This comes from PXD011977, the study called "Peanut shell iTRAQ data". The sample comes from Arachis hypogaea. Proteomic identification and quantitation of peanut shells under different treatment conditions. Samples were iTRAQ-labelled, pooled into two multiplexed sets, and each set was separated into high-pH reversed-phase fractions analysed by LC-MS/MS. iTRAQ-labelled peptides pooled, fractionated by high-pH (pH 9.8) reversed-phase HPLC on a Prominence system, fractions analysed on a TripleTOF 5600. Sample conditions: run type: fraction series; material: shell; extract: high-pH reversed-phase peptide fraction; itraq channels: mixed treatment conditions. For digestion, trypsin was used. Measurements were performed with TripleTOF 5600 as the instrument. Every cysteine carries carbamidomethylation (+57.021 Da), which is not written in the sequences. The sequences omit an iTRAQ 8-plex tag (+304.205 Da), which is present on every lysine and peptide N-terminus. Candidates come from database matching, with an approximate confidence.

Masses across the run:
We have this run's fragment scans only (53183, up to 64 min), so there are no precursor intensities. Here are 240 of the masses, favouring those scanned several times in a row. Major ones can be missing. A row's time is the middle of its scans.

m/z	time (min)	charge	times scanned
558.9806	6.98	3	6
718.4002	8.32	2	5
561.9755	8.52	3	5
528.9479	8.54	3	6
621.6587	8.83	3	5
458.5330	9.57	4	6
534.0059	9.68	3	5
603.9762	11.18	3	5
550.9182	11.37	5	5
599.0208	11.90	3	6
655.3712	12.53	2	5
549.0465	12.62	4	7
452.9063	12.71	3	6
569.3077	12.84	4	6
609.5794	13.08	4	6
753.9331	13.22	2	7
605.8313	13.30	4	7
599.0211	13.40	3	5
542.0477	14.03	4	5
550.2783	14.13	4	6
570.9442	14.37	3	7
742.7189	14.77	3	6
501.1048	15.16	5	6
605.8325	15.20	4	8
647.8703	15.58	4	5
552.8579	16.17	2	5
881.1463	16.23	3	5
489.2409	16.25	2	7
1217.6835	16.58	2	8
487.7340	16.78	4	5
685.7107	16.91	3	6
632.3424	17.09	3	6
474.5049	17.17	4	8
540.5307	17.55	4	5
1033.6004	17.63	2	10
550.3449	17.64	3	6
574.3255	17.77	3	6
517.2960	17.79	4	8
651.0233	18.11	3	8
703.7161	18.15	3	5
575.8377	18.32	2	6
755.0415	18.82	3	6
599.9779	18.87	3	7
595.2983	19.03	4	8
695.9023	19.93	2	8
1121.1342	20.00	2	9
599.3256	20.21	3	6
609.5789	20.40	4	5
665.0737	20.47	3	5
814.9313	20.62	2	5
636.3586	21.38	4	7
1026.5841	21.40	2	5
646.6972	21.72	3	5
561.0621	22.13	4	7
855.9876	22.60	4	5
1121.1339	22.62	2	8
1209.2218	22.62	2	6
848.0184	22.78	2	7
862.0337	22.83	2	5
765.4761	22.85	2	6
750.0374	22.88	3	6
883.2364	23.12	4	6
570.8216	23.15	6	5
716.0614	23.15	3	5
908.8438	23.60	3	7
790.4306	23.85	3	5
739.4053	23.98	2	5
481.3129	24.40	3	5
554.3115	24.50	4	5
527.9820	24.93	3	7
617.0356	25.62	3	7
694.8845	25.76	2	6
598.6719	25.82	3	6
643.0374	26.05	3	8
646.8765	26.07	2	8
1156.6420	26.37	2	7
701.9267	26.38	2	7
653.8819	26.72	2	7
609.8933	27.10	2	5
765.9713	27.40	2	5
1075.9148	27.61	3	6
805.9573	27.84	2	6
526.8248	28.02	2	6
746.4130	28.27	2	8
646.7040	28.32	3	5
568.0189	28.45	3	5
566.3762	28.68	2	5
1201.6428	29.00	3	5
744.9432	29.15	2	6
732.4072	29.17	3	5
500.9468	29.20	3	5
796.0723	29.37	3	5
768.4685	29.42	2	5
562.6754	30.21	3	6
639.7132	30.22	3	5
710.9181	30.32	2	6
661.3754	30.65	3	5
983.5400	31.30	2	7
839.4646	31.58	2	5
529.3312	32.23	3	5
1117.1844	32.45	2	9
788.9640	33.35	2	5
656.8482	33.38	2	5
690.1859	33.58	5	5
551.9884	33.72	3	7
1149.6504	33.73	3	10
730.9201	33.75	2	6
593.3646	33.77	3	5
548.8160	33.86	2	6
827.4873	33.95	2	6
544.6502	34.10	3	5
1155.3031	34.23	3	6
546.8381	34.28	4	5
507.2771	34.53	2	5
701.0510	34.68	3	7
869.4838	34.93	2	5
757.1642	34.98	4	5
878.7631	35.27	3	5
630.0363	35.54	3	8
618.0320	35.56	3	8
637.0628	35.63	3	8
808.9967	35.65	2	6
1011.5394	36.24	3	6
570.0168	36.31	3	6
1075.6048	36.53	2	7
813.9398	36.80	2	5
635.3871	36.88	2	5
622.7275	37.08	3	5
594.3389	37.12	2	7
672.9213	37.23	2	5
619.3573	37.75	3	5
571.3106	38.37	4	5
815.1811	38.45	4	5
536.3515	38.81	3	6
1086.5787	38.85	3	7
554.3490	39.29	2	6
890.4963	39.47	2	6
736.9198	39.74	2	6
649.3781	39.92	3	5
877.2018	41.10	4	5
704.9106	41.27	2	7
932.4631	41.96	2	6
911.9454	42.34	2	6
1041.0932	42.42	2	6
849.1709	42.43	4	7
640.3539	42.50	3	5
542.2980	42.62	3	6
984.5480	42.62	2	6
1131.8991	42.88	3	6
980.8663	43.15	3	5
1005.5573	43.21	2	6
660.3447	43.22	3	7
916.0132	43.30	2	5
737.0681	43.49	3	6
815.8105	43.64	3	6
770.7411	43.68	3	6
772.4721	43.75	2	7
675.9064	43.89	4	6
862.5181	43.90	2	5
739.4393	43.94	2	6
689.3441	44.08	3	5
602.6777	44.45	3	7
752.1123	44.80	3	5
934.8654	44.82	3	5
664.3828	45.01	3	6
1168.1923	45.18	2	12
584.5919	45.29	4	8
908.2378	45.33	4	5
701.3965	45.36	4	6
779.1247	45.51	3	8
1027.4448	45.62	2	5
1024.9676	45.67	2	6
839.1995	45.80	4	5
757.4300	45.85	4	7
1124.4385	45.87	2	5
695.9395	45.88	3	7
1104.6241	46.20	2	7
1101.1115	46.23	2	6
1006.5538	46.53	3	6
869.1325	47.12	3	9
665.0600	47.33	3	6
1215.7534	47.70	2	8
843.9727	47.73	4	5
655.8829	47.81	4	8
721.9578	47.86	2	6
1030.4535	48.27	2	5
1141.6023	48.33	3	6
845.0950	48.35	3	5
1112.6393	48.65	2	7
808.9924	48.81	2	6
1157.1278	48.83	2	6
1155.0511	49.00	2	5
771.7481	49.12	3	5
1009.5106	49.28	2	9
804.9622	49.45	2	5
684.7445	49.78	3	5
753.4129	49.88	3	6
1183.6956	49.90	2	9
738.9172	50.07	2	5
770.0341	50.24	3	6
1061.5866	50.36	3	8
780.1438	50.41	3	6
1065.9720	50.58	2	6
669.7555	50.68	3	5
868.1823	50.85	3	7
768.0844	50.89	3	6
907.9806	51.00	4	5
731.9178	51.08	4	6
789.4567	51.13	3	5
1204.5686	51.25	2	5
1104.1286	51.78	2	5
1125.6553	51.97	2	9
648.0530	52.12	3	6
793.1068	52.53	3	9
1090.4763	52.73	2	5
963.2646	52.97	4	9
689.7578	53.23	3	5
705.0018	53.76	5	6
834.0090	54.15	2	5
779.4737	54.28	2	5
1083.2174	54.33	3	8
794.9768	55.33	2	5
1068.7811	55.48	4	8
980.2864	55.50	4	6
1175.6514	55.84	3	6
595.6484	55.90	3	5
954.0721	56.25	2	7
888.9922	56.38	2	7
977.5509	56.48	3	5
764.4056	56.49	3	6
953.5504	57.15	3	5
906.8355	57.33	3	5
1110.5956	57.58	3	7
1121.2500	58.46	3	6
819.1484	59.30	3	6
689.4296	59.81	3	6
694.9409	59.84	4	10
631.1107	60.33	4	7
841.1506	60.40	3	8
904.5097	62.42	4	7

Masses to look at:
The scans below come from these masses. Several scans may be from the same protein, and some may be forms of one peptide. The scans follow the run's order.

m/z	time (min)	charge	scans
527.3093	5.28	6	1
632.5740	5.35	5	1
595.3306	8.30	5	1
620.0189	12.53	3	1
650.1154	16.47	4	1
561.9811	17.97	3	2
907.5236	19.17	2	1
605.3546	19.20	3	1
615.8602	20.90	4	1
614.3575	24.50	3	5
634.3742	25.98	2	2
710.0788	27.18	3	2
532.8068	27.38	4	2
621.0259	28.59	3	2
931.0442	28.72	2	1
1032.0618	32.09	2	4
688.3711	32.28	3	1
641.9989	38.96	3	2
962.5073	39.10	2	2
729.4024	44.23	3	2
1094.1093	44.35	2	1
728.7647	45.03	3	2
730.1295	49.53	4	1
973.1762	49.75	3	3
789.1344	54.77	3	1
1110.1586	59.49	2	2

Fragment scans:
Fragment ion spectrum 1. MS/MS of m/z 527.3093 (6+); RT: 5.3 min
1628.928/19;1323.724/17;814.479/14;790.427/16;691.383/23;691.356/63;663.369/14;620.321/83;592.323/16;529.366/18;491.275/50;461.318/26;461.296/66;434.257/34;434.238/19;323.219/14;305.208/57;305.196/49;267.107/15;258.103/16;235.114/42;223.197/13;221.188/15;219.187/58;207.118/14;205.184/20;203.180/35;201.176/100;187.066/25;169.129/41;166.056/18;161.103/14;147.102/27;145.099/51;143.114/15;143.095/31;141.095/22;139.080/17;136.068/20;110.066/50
Annotated peaks:
| m/z | ion |
|---|---|
| 434.26 | b1 |
| 491.28 | b2 |
| 592.32 | a3 |
| 620.32 | b3 |
| 691.36 | b4 |
| 790.43 | b5 |
Peptide: EGEAVIKPVPHEHKKED (confidence 90%)
From: UspA domain-containing protein (Ahy_B08g092864, A0A444Y4T5)

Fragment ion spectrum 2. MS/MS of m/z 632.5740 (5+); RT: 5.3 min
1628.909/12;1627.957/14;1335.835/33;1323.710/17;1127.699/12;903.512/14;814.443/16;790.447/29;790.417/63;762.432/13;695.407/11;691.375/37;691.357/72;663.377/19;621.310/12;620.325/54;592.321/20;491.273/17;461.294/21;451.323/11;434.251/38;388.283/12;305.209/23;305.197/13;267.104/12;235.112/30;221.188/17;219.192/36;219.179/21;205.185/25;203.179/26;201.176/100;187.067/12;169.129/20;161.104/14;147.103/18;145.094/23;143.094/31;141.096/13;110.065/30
The same neutral mass as scan 1, at another charge and at about the same time. The peaks in common include that scan's b1, b2, b3, b4 and b5.
Annotated peaks:
| m/z | ion |
|---|---|
| 434.25 | b1 |
| 491.27 | b2 |
| 592.32 | a3 |
| 620.33 | b3 |
| 691.36 | b4 |
| 762.43 | a5 |
| 790.42 | b5 |
| 814.44 | y8^2 |
| 903.51 | b6 |
| 1127.70 | y4 |
| 1335.84 | b7 |
Peptide: EGEAVIKPVPHEHKKED (confidence 99%)
From: UspA domain-containing protein (Ahy_B08g092864, A0A444Y4T5)

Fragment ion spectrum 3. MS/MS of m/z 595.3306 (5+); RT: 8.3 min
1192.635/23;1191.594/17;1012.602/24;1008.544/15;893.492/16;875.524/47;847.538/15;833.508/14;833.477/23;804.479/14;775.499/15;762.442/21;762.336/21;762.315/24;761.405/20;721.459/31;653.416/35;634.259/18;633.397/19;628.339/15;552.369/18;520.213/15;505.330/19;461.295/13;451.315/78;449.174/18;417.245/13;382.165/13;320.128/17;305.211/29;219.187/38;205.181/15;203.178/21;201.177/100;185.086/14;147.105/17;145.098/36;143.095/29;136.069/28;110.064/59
Annotated peaks:
| m/z | ion |
|---|---|
| 305.21 | whole tag |
| 451.32 | y1 |
| 628.34 | b8^2 |
| 804.48 | b4 |
| 875.52 | b5 |
| 1012.60 | b6 |
| 1191.59 | y15-17^2 |
Peptide: RIETAHENYKVEAENEK (confidence 90%)
From: Uncharacterized protein (Ahy_A06g028755, A0A445CRR2)

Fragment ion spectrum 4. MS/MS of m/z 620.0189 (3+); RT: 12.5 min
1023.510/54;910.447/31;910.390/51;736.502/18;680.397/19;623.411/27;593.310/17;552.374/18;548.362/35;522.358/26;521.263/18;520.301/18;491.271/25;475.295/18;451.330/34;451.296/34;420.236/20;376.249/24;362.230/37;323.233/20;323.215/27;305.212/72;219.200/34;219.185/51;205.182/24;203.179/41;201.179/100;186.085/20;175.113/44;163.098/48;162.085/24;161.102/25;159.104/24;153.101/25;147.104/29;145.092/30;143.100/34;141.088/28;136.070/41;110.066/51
Annotated peaks:
| m/z | ion |
|---|---|
| 362.23 | b1 |
| 552.37 | y2 |
| 593.31 | b4 |
| 623.41 | y3 |
| 910.39 | b7 |
Peptide: GSGSDSDIVIATK (confidence 30%)
From: NADP-dependent oxidoreductase domain-containing protein (Ahy_B10g103753, A0A444X429), if the peptide is right

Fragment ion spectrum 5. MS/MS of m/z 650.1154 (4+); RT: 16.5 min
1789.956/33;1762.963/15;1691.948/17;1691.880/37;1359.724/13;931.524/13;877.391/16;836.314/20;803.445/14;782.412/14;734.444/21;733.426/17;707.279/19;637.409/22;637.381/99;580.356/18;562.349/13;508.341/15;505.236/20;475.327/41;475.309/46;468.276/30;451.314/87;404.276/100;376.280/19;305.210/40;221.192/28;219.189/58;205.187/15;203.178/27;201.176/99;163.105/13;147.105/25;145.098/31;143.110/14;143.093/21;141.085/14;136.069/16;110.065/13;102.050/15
Annotated peaks:
| m/z | ion |
|---|---|
| 305.21 | whole tag |
| 376.28 | a1 |
| 404.28 | b1 |
| 451.31 | y1 |
| 475.33 | b2 |
| 562.35 | y2-18 |
| 580.36 | y2 |
| 637.38 | y3 |
| 1691.88 | b13 |
Peptide: VAPTSTSELREESVAVGEK (confidence 90%)
From: Uncharacterized protein (Ahy_A06g028755, A0A445CRR2)

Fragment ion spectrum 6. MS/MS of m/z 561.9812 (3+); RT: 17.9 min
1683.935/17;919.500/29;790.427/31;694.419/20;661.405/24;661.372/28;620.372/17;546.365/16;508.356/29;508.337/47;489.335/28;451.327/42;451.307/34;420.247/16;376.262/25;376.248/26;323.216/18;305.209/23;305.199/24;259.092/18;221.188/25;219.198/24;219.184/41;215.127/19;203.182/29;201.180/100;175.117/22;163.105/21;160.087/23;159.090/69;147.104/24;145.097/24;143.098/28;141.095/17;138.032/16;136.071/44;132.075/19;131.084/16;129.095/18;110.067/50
Annotated peaks:
| m/z | ion |
|---|---|
| 159.09 | Imm-W |
| 376.25 | b1 |
| 451.33 | y1 |
| 489.34 | b2 |
| 508.34 | y2 |
| 546.37 | b3 |
| 661.37 | b4 |
| 694.42 | y3 |
| 790.43 | b5 |
Peptide: ALGDEEAWGK (confidence 99%)
From: Phosphoinositide phospholipase C (Ahy_A10g049788, A0A445B7X5)

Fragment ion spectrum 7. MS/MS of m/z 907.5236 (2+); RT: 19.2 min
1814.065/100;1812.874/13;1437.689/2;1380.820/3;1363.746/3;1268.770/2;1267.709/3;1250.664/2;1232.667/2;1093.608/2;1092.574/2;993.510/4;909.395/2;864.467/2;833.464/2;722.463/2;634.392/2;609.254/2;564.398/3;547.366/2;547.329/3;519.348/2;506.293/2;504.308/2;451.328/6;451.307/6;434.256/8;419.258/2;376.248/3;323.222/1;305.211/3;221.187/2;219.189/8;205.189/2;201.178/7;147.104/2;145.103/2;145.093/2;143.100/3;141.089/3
Annotated peaks:
| m/z | ion |
|---|---|
| 305.21 | whole tag |
| 434.26 | b1 |
| 519.35 | a2 |
| 547.33 | b2 |
| 547.37 | y2-17 |
| 564.40 | y2 |
| 722.46 | y4 |
| 864.47 | b5 |
| 993.51 | b6 |
| 1092.57 | b7 |
| 1250.66 | b9 |
| 1267.71 | y9 |
| 1363.75 | b10 |
Peptide: EISETEVSALK (confidence 99%)
From: Uncharacterized protein (Ahy_A06g028755, A0A445CRR2)

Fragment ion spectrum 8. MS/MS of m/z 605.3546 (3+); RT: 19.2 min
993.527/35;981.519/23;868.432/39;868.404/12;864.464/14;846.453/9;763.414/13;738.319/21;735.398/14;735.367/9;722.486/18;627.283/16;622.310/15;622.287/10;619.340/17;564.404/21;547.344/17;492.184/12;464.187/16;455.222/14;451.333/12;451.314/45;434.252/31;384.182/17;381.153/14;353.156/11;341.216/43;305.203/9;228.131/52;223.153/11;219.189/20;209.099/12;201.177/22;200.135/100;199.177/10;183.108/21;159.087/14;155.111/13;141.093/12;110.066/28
The same neutral mass as scan 7, at another charge and at about the same time. Shared peaks include scan 7's b1, b5 and y2.
Annotated peaks:
| m/z | ion |
|---|---|
| 434.25 | b1 |
| 451.31 | y1 |
| 547.34 | b2 |
| 564.40 | y2 |
| 763.41 | b4 |
| 846.45 | b5-18 |
| 864.46 | b5 |
Peptide: EISETEVSALK (confidence 99%)
From: Uncharacterized protein (Ahy_A06g028755, A0A445CRR2)

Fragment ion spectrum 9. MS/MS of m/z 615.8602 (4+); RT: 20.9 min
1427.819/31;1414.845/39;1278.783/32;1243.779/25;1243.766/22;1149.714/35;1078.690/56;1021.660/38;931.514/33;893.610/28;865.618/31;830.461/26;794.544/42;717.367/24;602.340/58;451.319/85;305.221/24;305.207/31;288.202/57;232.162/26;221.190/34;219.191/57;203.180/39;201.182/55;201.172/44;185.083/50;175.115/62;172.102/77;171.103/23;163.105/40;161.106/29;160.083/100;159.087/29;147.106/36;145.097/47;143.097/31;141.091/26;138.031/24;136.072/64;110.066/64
Annotated peaks:
| m/z | ion |
|---|---|
| 602.34 | y4 |
| 717.37 | y5 |
| 794.54 | b2 |
| 830.46 | y6 |
| 865.62 | a3 |
| 893.61 | b3 |
| 931.51 | y7 |
| 1021.66 | b4 |
| 1078.69 | b5 |
| 1149.71 | b6 |
| 1414.85 | b9-17 |
Peptide: KGVQGAQPGPTLDWIQR with an M+1 precursor (confidence 80%); alternatively KGVQGAQ[Deamidated]PGPTLDWIQR (confidence 20%)
From: non-specific protein-tyrosine kinase (DS421_19g668730, A0A6B9VEA7)

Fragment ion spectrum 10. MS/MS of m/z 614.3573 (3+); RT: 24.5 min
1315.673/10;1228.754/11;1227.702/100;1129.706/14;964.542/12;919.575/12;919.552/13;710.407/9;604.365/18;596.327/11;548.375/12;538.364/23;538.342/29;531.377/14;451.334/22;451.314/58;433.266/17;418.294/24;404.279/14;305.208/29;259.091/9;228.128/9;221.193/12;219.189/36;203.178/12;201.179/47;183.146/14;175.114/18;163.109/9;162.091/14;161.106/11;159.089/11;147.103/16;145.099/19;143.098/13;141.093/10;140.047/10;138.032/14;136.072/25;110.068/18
Annotated peaks:
| m/z | ion |
|---|---|
| 404.28 | b1 |
| 451.31 | y1 |
| 604.37 | b3 |
Peptide: VAELENETSLK (confidence 65%)
From: Uncharacterized protein (Ahy_A06g028755, A0A445CRR2), if the peptide is right

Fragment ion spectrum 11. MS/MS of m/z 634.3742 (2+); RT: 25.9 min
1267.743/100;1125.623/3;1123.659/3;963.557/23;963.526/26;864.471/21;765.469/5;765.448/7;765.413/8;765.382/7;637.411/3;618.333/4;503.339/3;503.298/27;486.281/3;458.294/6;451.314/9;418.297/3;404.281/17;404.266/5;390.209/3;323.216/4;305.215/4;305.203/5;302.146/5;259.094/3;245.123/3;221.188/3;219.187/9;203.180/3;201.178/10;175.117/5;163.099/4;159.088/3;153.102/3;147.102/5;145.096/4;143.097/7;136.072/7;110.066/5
Annotated peaks:
| m/z | ion |
|---|---|
| 175.12 | y1 |
| 245.12 | y2-17 |
| 302.15 | y3-17 |
| 305.22 | whole tag |
| 390.21 | y4 |
| 404.28 | b1 |
| 503.30 | y5 |
| 618.33 | y6 |
| 765.38 | y7 |
| 765.45 | b4 |
| 864.47 | y8 |
Peptide: VVFDLAGSR (confidence 99%)
From: Peptidase A1 domain-containing protein (Ahy_A08g041108, A0A445C1N1)

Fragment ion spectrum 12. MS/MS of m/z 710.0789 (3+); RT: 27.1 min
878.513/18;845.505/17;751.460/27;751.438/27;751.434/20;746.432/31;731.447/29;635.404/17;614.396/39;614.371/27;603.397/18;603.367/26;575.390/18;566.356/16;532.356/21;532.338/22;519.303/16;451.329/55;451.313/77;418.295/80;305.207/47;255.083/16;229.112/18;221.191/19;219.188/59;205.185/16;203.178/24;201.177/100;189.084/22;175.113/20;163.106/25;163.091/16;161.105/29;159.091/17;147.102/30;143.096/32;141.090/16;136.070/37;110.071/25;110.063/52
Annotated peaks:
| m/z | ion |
|---|---|
| 110.07 | Imm-H |
| 418.30 | b1 |
| 451.31 | y1 |
| 532.34 | b3 |
| 603.37 | b4 |
| 614.37 | y2 |
| 731.45 | b5 |
| 751.44 | y3 |
| 878.51 | b6 |
Peptide: IGGAQFTLN[Deamidated]GIHYK (confidence 70%); alternatively IGGAQFTLNGIHYK with an M+1 precursor (confidence 15%)
From: Aldose 1-epimerase (Ahy_B10g105459, A0A444X861)

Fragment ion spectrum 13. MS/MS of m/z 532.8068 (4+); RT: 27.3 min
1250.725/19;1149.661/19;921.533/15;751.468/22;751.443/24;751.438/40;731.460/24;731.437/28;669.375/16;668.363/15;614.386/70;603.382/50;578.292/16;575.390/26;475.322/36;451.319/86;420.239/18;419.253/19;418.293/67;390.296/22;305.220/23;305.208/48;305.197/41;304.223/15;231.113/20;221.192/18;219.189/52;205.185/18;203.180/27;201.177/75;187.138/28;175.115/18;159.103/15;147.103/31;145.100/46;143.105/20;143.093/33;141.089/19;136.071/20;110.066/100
Annotated peaks:
| m/z | ion |
|---|---|
| 390.30 | a1 |
| 418.29 | b1 |
| 451.32 | y1 |
| 475.32 | b2 |
| 603.38 | b4 |
| 614.39 | y2 |
| 731.44 | b5 |
| 751.44 | y3 |
| 921.53 | y5 |
| 1149.66 | y7 |
| 1250.73 | y8 |
Peptide: IGGAQFTLN[Deamidated]GIHYK (confidence 90%)
From: Aldose 1-epimerase (Ahy_B10g105459, A0A444X861)

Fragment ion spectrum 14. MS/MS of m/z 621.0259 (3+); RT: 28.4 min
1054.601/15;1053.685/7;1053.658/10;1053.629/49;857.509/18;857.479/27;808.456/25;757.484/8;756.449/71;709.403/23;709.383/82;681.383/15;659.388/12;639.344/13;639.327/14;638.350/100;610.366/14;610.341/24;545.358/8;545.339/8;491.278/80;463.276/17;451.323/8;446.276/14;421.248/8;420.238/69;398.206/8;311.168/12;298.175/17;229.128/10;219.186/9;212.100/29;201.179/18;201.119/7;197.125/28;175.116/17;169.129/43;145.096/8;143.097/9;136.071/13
Annotated peaks:
| m/z | ion |
|---|---|
| 175.12 | y1 |
| 229.13 | y2-17 |
| 298.18 | internal PVT |
| 398.21 | internal PNVS |
| 420.24 | b1 |
| 446.28 | y4 |
| 463.28 | a2 |
| 491.28 | b2 |
| 545.34 | y5 |
| 610.34 | a3 |
| 638.35 | b3 |
| 659.39 | y6 |
| 709.38 | b4 |
| 756.45 | y7 |
| 808.46 | b5 |
| 857.48 | y8 |
Peptide: DAFAVPVTPNVSLAR (confidence 99%)
From: Ferritin (Ahy_A02g006583, A0A445EA24)

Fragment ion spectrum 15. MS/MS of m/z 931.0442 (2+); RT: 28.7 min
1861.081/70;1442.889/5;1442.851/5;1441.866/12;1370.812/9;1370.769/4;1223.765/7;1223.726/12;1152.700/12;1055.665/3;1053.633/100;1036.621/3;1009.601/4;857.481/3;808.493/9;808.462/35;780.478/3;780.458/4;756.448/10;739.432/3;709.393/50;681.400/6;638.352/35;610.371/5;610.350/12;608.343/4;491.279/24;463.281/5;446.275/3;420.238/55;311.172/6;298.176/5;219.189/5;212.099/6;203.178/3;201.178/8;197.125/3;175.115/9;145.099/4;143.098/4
Same neutral mass as scan 14, at another charge and at about the same time. Shared peaks include that scan's b1, b2, b3, b4, b5, y4, y7 and y8.
Annotated peaks:
| m/z | ion |
|---|---|
| 311.17 | internal PNV |
| 420.24 | b1 |
| 446.28 | y4 |
| 463.28 | a2 |
| 491.28 | b2 |
| 608.34 | internal PVTPNV |
| 610.35 | a3 |
| 638.35 | b3 |
| 709.39 | b4 |
| 756.45 | y7 |
| 780.46 | a5 |
| 808.46 | b5 |
| 857.48 | y8 |
| 1053.63 | y10 |
| 1152.70 | y11 |
| 1223.73 | y12 |
| 1370.77 | y13 |
Peptide: DAFAVPVTPNVSLAR (confidence 99%)
From: Ferritin (Ahy_A02g006583, A0A445EA24)

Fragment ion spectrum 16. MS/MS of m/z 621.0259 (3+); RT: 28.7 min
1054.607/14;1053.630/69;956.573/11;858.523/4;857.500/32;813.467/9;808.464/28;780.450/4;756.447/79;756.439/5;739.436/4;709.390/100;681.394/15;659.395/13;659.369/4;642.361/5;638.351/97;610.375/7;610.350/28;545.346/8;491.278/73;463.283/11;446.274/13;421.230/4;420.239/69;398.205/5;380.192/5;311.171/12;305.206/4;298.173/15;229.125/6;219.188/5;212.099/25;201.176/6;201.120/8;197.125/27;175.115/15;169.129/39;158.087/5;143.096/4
Same precursor as scan 14 and at about the same time. Shared peaks include that scan's b2, b3, b4, b5, y4, y5, y6 and y7.
Annotated peaks:
| m/z | ion |
|---|---|
| 229.13 | y2-17 |
| 398.21 | internal PNVS |
| 420.24 | b1 |
| 446.27 | y4 |
| 463.28 | a2 |
| 491.28 | b2 |
| 545.35 | y5 |
| 610.35 | a3 |
| 638.35 | b3 |
| 642.36 | y6-17 |
| 659.40 | y6 |
| 681.39 | a4 |
| 709.39 | b4 |
| 756.44 | y7 |
| 808.46 | b5 |
| 857.50 | y8 |
| 956.57 | y9 |
| 1053.63 | y10 |
Peptide: DAFAVPVTPNVSLAR (confidence 99%)
From: Ferritin (Ahy_A02g006583, A0A445EA24)

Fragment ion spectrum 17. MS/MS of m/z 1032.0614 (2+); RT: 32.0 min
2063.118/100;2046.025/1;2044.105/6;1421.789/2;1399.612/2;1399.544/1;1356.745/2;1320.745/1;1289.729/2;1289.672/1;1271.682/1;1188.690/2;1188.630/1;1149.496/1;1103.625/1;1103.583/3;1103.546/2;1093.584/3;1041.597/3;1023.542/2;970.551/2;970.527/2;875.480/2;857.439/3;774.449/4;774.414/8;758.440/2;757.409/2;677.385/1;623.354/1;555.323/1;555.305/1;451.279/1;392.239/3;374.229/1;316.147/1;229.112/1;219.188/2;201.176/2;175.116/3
Annotated peaks:
| m/z | ion |
|---|---|
| 175.12 | y1 |
| 392.24 | b1 |
| 555.31 | b2 |
| 774.41 | y6 |
| 857.44 | b5 |
| 970.53 | b6 |
| 1023.54 | precursor-17^2 |
| 1093.58 | y9 |
| 1188.63 | b8 |
| 1271.68 | b9-18 |
| 1289.67 | b9 |
Peptide: SYSTNLAFTPPEYLR (confidence 99%)
From: non-specific serine/threonine protein kinase (Ahy_B03g064101, A0A444ZYU5)

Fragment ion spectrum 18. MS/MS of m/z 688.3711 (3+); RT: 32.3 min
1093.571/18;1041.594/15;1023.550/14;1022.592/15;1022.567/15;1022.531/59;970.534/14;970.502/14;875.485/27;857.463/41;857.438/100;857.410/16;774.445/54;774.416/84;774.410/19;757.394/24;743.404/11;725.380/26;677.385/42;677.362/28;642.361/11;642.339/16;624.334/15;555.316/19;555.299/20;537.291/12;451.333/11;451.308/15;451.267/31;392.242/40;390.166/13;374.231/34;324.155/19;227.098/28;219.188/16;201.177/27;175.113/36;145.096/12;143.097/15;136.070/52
Same neutral mass as scan 17, in a different charge state and at about the same time. Shared peaks include scan 17's b1, b2, b5, y6 and y9.
Annotated peaks:
| m/z | ion |
|---|---|
| 324.16 | internal PPE |
| 390.17 | internal PEY |
| 392.24 | b1 |
| 451.27 | y3 |
| 537.29 | b2-18 |
| 555.32 | b2 |
| 624.33 | b3-18 |
| 642.34 | b3 |
| 677.36 | y5 |
| 725.38 | b4-18 |
| 757.39 | y6-17 |
| 774.42 | y6 |
| 857.44 | b5 |
| 857.46 | y7-18 |
| 1022.53 | y8 |
| 1023.55 | b7-18 |
| 1093.57 | y9 |
Peptide: SYSTNLAFTPPEYLR (confidence 99%)
From: non-specific serine/threonine protein kinase (Ahy_B03g064101, A0A444ZYU5)

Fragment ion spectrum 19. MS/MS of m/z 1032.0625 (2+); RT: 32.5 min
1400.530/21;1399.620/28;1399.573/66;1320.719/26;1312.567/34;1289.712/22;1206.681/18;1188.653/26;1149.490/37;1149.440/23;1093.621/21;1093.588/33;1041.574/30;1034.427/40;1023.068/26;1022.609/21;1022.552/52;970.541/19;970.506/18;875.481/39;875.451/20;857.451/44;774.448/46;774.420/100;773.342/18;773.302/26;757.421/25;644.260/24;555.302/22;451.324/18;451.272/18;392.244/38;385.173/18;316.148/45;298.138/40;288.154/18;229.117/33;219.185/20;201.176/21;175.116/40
Same precursor as scan 17 and at about the same time. Recurring here: scan 17's b1, b2, b6, y1, y6 and y9.
Annotated peaks:
| m/z | ion |
|---|---|
| 175.12 | y1 |
| 392.24 | b1 |
| 451.27 | y3 |
| 555.30 | b2 |
| 774.42 | y6 |
| 857.45 | y7-18 |
| 875.45 | y7 |
| 970.51 | b6 |
| 1093.59 | y9 |
| 1188.65 | y10-18 |
| 1320.72 | y11 |
Peptide: SYSTNLAFTPPEYLR (confidence 99%)
From: non-specific serine/threonine protein kinase (Ahy_B03g064101, A0A444ZYU5)

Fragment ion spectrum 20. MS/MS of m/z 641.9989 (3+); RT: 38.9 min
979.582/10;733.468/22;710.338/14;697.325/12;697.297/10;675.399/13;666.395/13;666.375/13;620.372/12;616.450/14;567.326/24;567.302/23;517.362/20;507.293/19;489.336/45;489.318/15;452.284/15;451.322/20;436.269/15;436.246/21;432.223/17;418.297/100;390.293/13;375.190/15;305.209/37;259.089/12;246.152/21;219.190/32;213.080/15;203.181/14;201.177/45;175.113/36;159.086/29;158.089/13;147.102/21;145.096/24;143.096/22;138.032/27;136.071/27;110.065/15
Annotated peaks:
| m/z | ion |
|---|---|
| 246.15 | y2 |
| 418.30 | b1 |
| 432.22 | y4 |
| 489.34 | b2 |
| 710.34 | y6 |
Peptide: LAWPDAQQFMGEAR (confidence 90%)
From: non-specific serine/threonine protein kinase (Ahy_B03g064101, A0A444ZYU5)

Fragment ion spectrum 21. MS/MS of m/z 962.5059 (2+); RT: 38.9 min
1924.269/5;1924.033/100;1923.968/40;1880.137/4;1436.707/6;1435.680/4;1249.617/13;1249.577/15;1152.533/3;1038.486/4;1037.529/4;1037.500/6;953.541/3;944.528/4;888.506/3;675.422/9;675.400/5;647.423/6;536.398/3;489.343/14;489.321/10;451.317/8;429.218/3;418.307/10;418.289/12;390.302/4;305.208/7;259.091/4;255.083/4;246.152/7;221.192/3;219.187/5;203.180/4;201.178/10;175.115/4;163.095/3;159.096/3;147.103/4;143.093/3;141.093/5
The same neutral mass as scan 20, at another charge and at about the same time. The peaks in common include that scan's b1, b2 and y2.
Annotated peaks:
| m/z | ion |
|---|---|
| 159.10 | Imm-W |
| 246.15 | y2 |
| 390.30 | a1 |
| 418.29 | b1 |
| 489.34 | b2 |
| 647.42 | a3 |
| 675.42 | b3 |
| 1037.50 | y9 |
| 1152.53 | y10 |
| 1249.58 | y11 |
| 1435.68 | y12 |
Peptide: LAWPDAQQFMGEAR (confidence 90%)
From: non-specific serine/threonine protein kinase (Ahy_B03g064101, A0A444ZYU5)

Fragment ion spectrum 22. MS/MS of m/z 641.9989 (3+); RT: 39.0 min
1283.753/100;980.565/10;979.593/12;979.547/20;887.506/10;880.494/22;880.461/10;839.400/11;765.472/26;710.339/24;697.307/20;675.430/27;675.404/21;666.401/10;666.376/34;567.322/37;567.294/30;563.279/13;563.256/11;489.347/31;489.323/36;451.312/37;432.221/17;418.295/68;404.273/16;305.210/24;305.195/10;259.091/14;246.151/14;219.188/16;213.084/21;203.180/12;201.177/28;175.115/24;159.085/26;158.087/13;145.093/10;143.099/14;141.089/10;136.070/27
Same precursor as scan 20 and at about the same time. The peaks in common include scan 20's b1, y4 and y6.
Annotated peaks:
| m/z | ion |
|---|---|
| 305.21 | whole tag |
| 418.30 | b1 |
| 432.22 | y4 |
| 563.26 | y5 |
| 675.40 | b3 |
| 710.34 | y6 |
| 887.51 | b5 |
Peptide: LAWPDAQQFMGEAR (confidence 90%)
From: non-specific serine/threonine protein kinase (Ahy_B03g064101, A0A444ZYU5)

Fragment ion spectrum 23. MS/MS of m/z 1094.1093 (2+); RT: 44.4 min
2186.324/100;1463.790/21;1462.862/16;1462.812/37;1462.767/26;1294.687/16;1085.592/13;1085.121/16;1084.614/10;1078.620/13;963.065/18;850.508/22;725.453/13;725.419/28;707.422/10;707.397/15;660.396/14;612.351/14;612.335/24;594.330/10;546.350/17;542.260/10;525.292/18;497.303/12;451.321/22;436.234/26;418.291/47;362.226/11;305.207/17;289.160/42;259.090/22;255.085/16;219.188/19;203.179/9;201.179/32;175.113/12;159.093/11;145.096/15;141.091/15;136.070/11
Annotated peaks:
| m/z | ion |
|---|---|
| 289.16 | y2 |
| 418.29 | b1 |
| 546.35 | b2 |
| 612.35 | y5-18 |
| 660.40 | b3 |
| 725.42 | y6-18 |
Peptide: IQNEGTVAYYLLLDNR with an M+1 precursor (confidence 50%)
From: non-specific serine/threonine protein kinase (Ahy_B10g105591, A0A444X8C3), if the peptide is right

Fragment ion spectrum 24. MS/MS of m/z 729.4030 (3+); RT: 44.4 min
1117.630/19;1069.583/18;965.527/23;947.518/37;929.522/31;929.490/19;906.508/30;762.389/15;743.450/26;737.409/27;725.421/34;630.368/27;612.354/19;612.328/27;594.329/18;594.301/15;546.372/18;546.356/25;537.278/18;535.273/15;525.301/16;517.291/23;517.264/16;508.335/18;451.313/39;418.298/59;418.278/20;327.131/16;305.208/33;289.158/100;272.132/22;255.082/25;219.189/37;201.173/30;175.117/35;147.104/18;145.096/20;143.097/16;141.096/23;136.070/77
Annotated peaks:
| m/z | ion |
|---|---|
| 175.12 | y1 |
| 272.13 | y2-17 |
| 289.16 | y2 |
| 418.30 | b1 |
| 517.26 | y4 |
| 546.36 | b2 |
| 612.35 | y5-18 |
| 630.37 | y5 |
| 725.42 | y6-18 |
| 743.45 | y6 |
| 906.51 | y7 |
| 929.49 | b6-18 |
| 947.52 | b6 |
| 1069.58 | y8 |
| 1117.63 | b8 |
Peptide: IQNEGTVAYYLLLDNR (confidence 99%)
From: non-specific serine/threonine protein kinase (Ahy_B10g105591, A0A444X8C3)

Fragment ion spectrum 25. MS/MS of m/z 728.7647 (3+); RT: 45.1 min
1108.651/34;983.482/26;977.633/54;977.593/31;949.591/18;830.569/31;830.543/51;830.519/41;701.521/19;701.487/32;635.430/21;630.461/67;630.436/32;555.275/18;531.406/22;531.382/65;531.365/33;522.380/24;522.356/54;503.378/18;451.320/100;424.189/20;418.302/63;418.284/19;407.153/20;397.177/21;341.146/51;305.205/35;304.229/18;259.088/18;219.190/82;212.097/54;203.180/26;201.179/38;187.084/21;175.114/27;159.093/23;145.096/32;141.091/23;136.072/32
Annotated peaks:
| m/z | ion |
|---|---|
| 341.15 | internal PNE |
| 418.30 | b1 |
| 451.32 | y1 |
| 503.38 | a2 |
| 522.36 | y2 |
| 531.38 | b2 |
| 555.28 | internal PNETL |
| 630.46 | b3 |
| 635.43 | y3 |
| 701.49 | b4 |
| 830.52 | b5 |
| 977.59 | b6 |
| 1108.65 | b7 |
Peptide: LLVAEFMPNETLAK (confidence 99%)
From: non-specific serine/threonine protein kinase (Ahy_B03g064101, A0A444ZYU5)

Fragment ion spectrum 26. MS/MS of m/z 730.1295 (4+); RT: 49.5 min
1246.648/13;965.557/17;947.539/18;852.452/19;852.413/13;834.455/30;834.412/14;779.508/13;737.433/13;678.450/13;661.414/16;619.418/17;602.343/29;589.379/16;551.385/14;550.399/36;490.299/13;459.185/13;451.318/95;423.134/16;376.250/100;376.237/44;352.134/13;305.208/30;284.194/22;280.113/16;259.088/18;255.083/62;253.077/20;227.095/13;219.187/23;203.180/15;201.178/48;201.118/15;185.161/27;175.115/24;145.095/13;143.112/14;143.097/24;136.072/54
Annotated peaks:
| m/z | ion |
|---|---|
| 376.25 | b1 |
| 423.13 | internal CFD |
| 451.32 | y1 |
| 602.34 | b3 |
| 661.41 | y3-17 |
| 678.45 | y3 |
| 779.51 | y4 |
| 852.45 | b5 |
Peptide: APEYSLFDTCFDLSGMTQVK (confidence 90%)
From: a variant or close relative of Peptidase A1 domain-containing protein (Ahy_A08g041108, A0A445C1N1)

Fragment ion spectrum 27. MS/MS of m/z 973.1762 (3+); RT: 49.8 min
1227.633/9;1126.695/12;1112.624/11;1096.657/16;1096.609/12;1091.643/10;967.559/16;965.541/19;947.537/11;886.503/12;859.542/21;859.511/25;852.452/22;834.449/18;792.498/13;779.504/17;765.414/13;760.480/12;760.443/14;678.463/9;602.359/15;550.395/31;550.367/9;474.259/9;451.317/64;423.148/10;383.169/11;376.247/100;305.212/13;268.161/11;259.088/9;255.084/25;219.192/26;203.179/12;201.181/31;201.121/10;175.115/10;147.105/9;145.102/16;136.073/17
The same neutral mass as scan 26, in a different charge state and at about the same time. The peaks in common include scan 26's b1, b5, y1, y3 and y4.
Annotated peaks:
| m/z | ion |
|---|---|
| 136.07 | Imm-Y |
| 376.25 | b1 |
| 451.32 | y1 |
| 550.40 | y2 |
| 602.36 | b3 |
| 678.46 | y3 |
| 765.41 | b4 |
| 779.50 | y4 |
| 834.45 | b5-18 |
| 852.45 | b5 |
| 947.54 | b6-18 |
| 965.54 | b6 |
| 967.56 | y6 |
| 1112.62 | b7 |
| 1227.63 | b8 |
Peptide: APEYSLFDTCFDLSGMTQVK (confidence 90%)
From: a variant or close relative of Peptidase A1 domain-containing protein (Ahy_A08g041108, A0A445C1N1)

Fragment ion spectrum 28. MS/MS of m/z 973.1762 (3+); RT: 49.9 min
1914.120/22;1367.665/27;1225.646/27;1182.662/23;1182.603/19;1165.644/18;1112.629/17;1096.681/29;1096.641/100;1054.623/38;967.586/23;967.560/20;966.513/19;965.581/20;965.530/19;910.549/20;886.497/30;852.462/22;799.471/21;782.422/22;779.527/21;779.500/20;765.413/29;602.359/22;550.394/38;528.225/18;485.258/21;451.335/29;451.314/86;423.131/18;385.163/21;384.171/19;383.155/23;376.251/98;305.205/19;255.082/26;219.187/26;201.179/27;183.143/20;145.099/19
Same precursor as scan 27 and at about the same time. The peaks in common include that scan's b1, b4, b6, y1, y2, y4 and y6.
Annotated peaks:
| m/z | ion |
|---|---|
| 376.25 | b1 |
| 451.31 | y1 |
| 550.39 | y2 |
| 765.41 | b4 |
| 779.50 | y4 |
| 910.55 | y5 |
| 965.53 | b6 |
| 967.56 | y6 |
Peptide: APEYSLFDTCFDLSGMTQVK (confidence 90%)
From: a variant or close relative of Peptidase A1 domain-containing protein (Ahy_A08g041108, A0A445C1N1)

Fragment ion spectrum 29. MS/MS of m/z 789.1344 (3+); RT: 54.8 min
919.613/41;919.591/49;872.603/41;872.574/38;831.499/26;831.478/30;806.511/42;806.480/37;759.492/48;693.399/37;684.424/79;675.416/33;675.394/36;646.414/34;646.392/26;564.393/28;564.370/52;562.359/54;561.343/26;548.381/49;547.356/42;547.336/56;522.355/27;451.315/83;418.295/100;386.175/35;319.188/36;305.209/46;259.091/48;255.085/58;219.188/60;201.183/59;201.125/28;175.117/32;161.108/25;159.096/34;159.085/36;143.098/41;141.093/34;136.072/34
Annotated peaks:
| m/z | ion |
|---|---|
| 175.12 | y1 |
| 305.21 | whole tag |
| 418.30 | b1 |
| 675.39 | b4-18 |
| 693.40 | b4 |
| 806.48 | b5 |
| 831.48 | y7 |
| 919.59 | b6 |
Peptide: LTSSILLTGGSSLFPGIIER (confidence 90%)
From: Actin-related protein 5 (Ahy_B03g063042, A0A444ZW67)

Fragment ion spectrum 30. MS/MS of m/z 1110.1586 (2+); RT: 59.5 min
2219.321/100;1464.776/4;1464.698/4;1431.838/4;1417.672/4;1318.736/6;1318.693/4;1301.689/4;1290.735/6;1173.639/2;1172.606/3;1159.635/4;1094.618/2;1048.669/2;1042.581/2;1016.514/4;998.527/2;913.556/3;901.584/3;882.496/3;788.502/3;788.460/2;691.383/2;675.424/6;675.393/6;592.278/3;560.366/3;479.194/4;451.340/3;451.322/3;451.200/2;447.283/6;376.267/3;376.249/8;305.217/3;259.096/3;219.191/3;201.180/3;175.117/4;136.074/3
Annotated peaks:
| m/z | ion |
|---|---|
| 175.12 | y1 |
| 376.25 | b1 |
| 447.28 | b2 |
| 560.37 | b3 |
| 675.39 | b4 |
| 1042.58 | y9 |
| 1318.69 | y11 |
Peptide: AALDLIFEEGLENVIIR (confidence 99%)
From: Aminotransferase class V domain-containing protein (Ahy_A07g031456, A0A445C415)

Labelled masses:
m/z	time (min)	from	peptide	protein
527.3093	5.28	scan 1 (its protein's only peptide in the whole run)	EGEAVIKPVPHEHKKED	UspA domain-containing protein (A0A444Y4T5) (rests on one peptide)
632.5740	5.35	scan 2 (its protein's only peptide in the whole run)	EGEAVIKPVPHEHKKED	UspA domain-containing protein (A0A444Y4T5) (rests on one peptide)
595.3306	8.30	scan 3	RIETAHENYKVEAENEK	Uncharacterized protein (A0A445CRR2)
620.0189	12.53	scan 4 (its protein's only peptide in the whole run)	GSGSDSDIVIATK (only a guess)	NADP-dependent oxidoreductase domain-containing protein (A0A444X429), if the peptide is right (rests on one peptide)
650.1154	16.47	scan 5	VAPTSTSELREESVAVGEK	Uncharacterized protein (A0A445CRR2)
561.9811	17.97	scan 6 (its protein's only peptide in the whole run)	ALGDEEAWGK	Phosphoinositide phospholipase C (A0A445B7X5) (rests on one peptide)
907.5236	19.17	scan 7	EISETEVSALK	Uncharacterized protein (A0A445CRR2)
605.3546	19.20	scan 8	EISETEVSALK	Uncharacterized protein (A0A445CRR2)
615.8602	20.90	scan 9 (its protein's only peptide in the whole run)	KGVQGAQPGPTLDWIQR with an M+1 precursor (uncertain)	non-specific protein-tyrosine kinase (A0A6B9VEA7) (rests on one peptide)
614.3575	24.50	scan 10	VAELENETSLK (uncertain)	Uncharacterized protein (A0A445CRR2), if the peptide is right
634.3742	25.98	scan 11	VVFDLAGSR	Peptidase A1 domain-containing protein (A0A445C1N1)
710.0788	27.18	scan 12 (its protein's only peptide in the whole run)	IGGAQFTLN[Deamidated]GIHYK (uncertain)	Aldose 1-epimerase (A0A444X861) (rests on one peptide)
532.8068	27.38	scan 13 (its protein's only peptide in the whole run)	IGGAQFTLN[Deamidated]GIHYK	Aldose 1-epimerase (A0A444X861) (rests on one peptide)
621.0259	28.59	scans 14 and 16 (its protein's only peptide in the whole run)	DAFAVPVTPNVSLAR	Ferritin (A0A445EA24) (rests on one peptide)
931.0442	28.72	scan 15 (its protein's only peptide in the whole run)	DAFAVPVTPNVSLAR	Ferritin (A0A445EA24) (rests on one peptide)
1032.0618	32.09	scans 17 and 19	SYSTNLAFTPPEYLR	non-specific serine/threonine protein kinase (A0A444ZYU5)
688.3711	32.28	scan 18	SYSTNLAFTPPEYLR	non-specific serine/threonine protein kinase (A0A444ZYU5)
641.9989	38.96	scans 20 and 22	LAWPDAQQFMGEAR	non-specific serine/threonine protein kinase (A0A444ZYU5)
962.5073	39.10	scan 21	LAWPDAQQFMGEAR	non-specific serine/threonine protein kinase (A0A444ZYU5)
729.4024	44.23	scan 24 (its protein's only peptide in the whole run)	IQNEGTVAYYLLLDNR	non-specific serine/threonine protein kinase (A0A444X8C3) (rests on one peptide)
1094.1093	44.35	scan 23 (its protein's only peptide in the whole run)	IQNEGTVAYYLLLDNR with an M+1 precursor (uncertain)	non-specific serine/threonine protein kinase (A0A444X8C3), if the peptide is right (rests on one peptide)
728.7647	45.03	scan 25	LLVAEFMPNETLAK	non-specific serine/threonine protein kinase (A0A444ZYU5)
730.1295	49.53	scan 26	APEYSLFDTCFDLSGMTQVK	a variant or close relative of Peptidase A1 domain-containing protein (A0A445C1N1)
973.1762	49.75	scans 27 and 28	APEYSLFDTCFDLSGMTQVK	a variant or close relative of Peptidase A1 domain-containing protein (A0A445C1N1)
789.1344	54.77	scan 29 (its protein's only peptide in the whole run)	LTSSILLTGGSSLFPGIIER	Actin-related protein 5 (A0A444ZW67) (rests on one peptide)
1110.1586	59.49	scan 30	AALDLIFEEGLENVIIR	Aminotransferase class V domain-containing protein (A0A445C415)

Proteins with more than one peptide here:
- Scans 3, 5, 7 and 8: 3 peptides of Uncharacterized protein (Ahy_A06g028755, A0A445CRR2). These scans cover residues 986-1002, 1215-1225 and 1720-1738 of its 2067 residues. Scan 10 may belong here too.
- Scans 11, 26, 27 and 28: 2 peptides of Peptidase A1 domain-containing protein (Ahy_A08g041108, A0A445C1N1) or of its close relatives.
- Scans 17, 18, 19, 20, 21, 22 and 25: 3 peptides of non-specific serine/threonine protein kinase (Ahy_B03g064101, A0A444ZYU5). These scans cover residues 89-102, 126-139 and 208-222 of its 484 residues.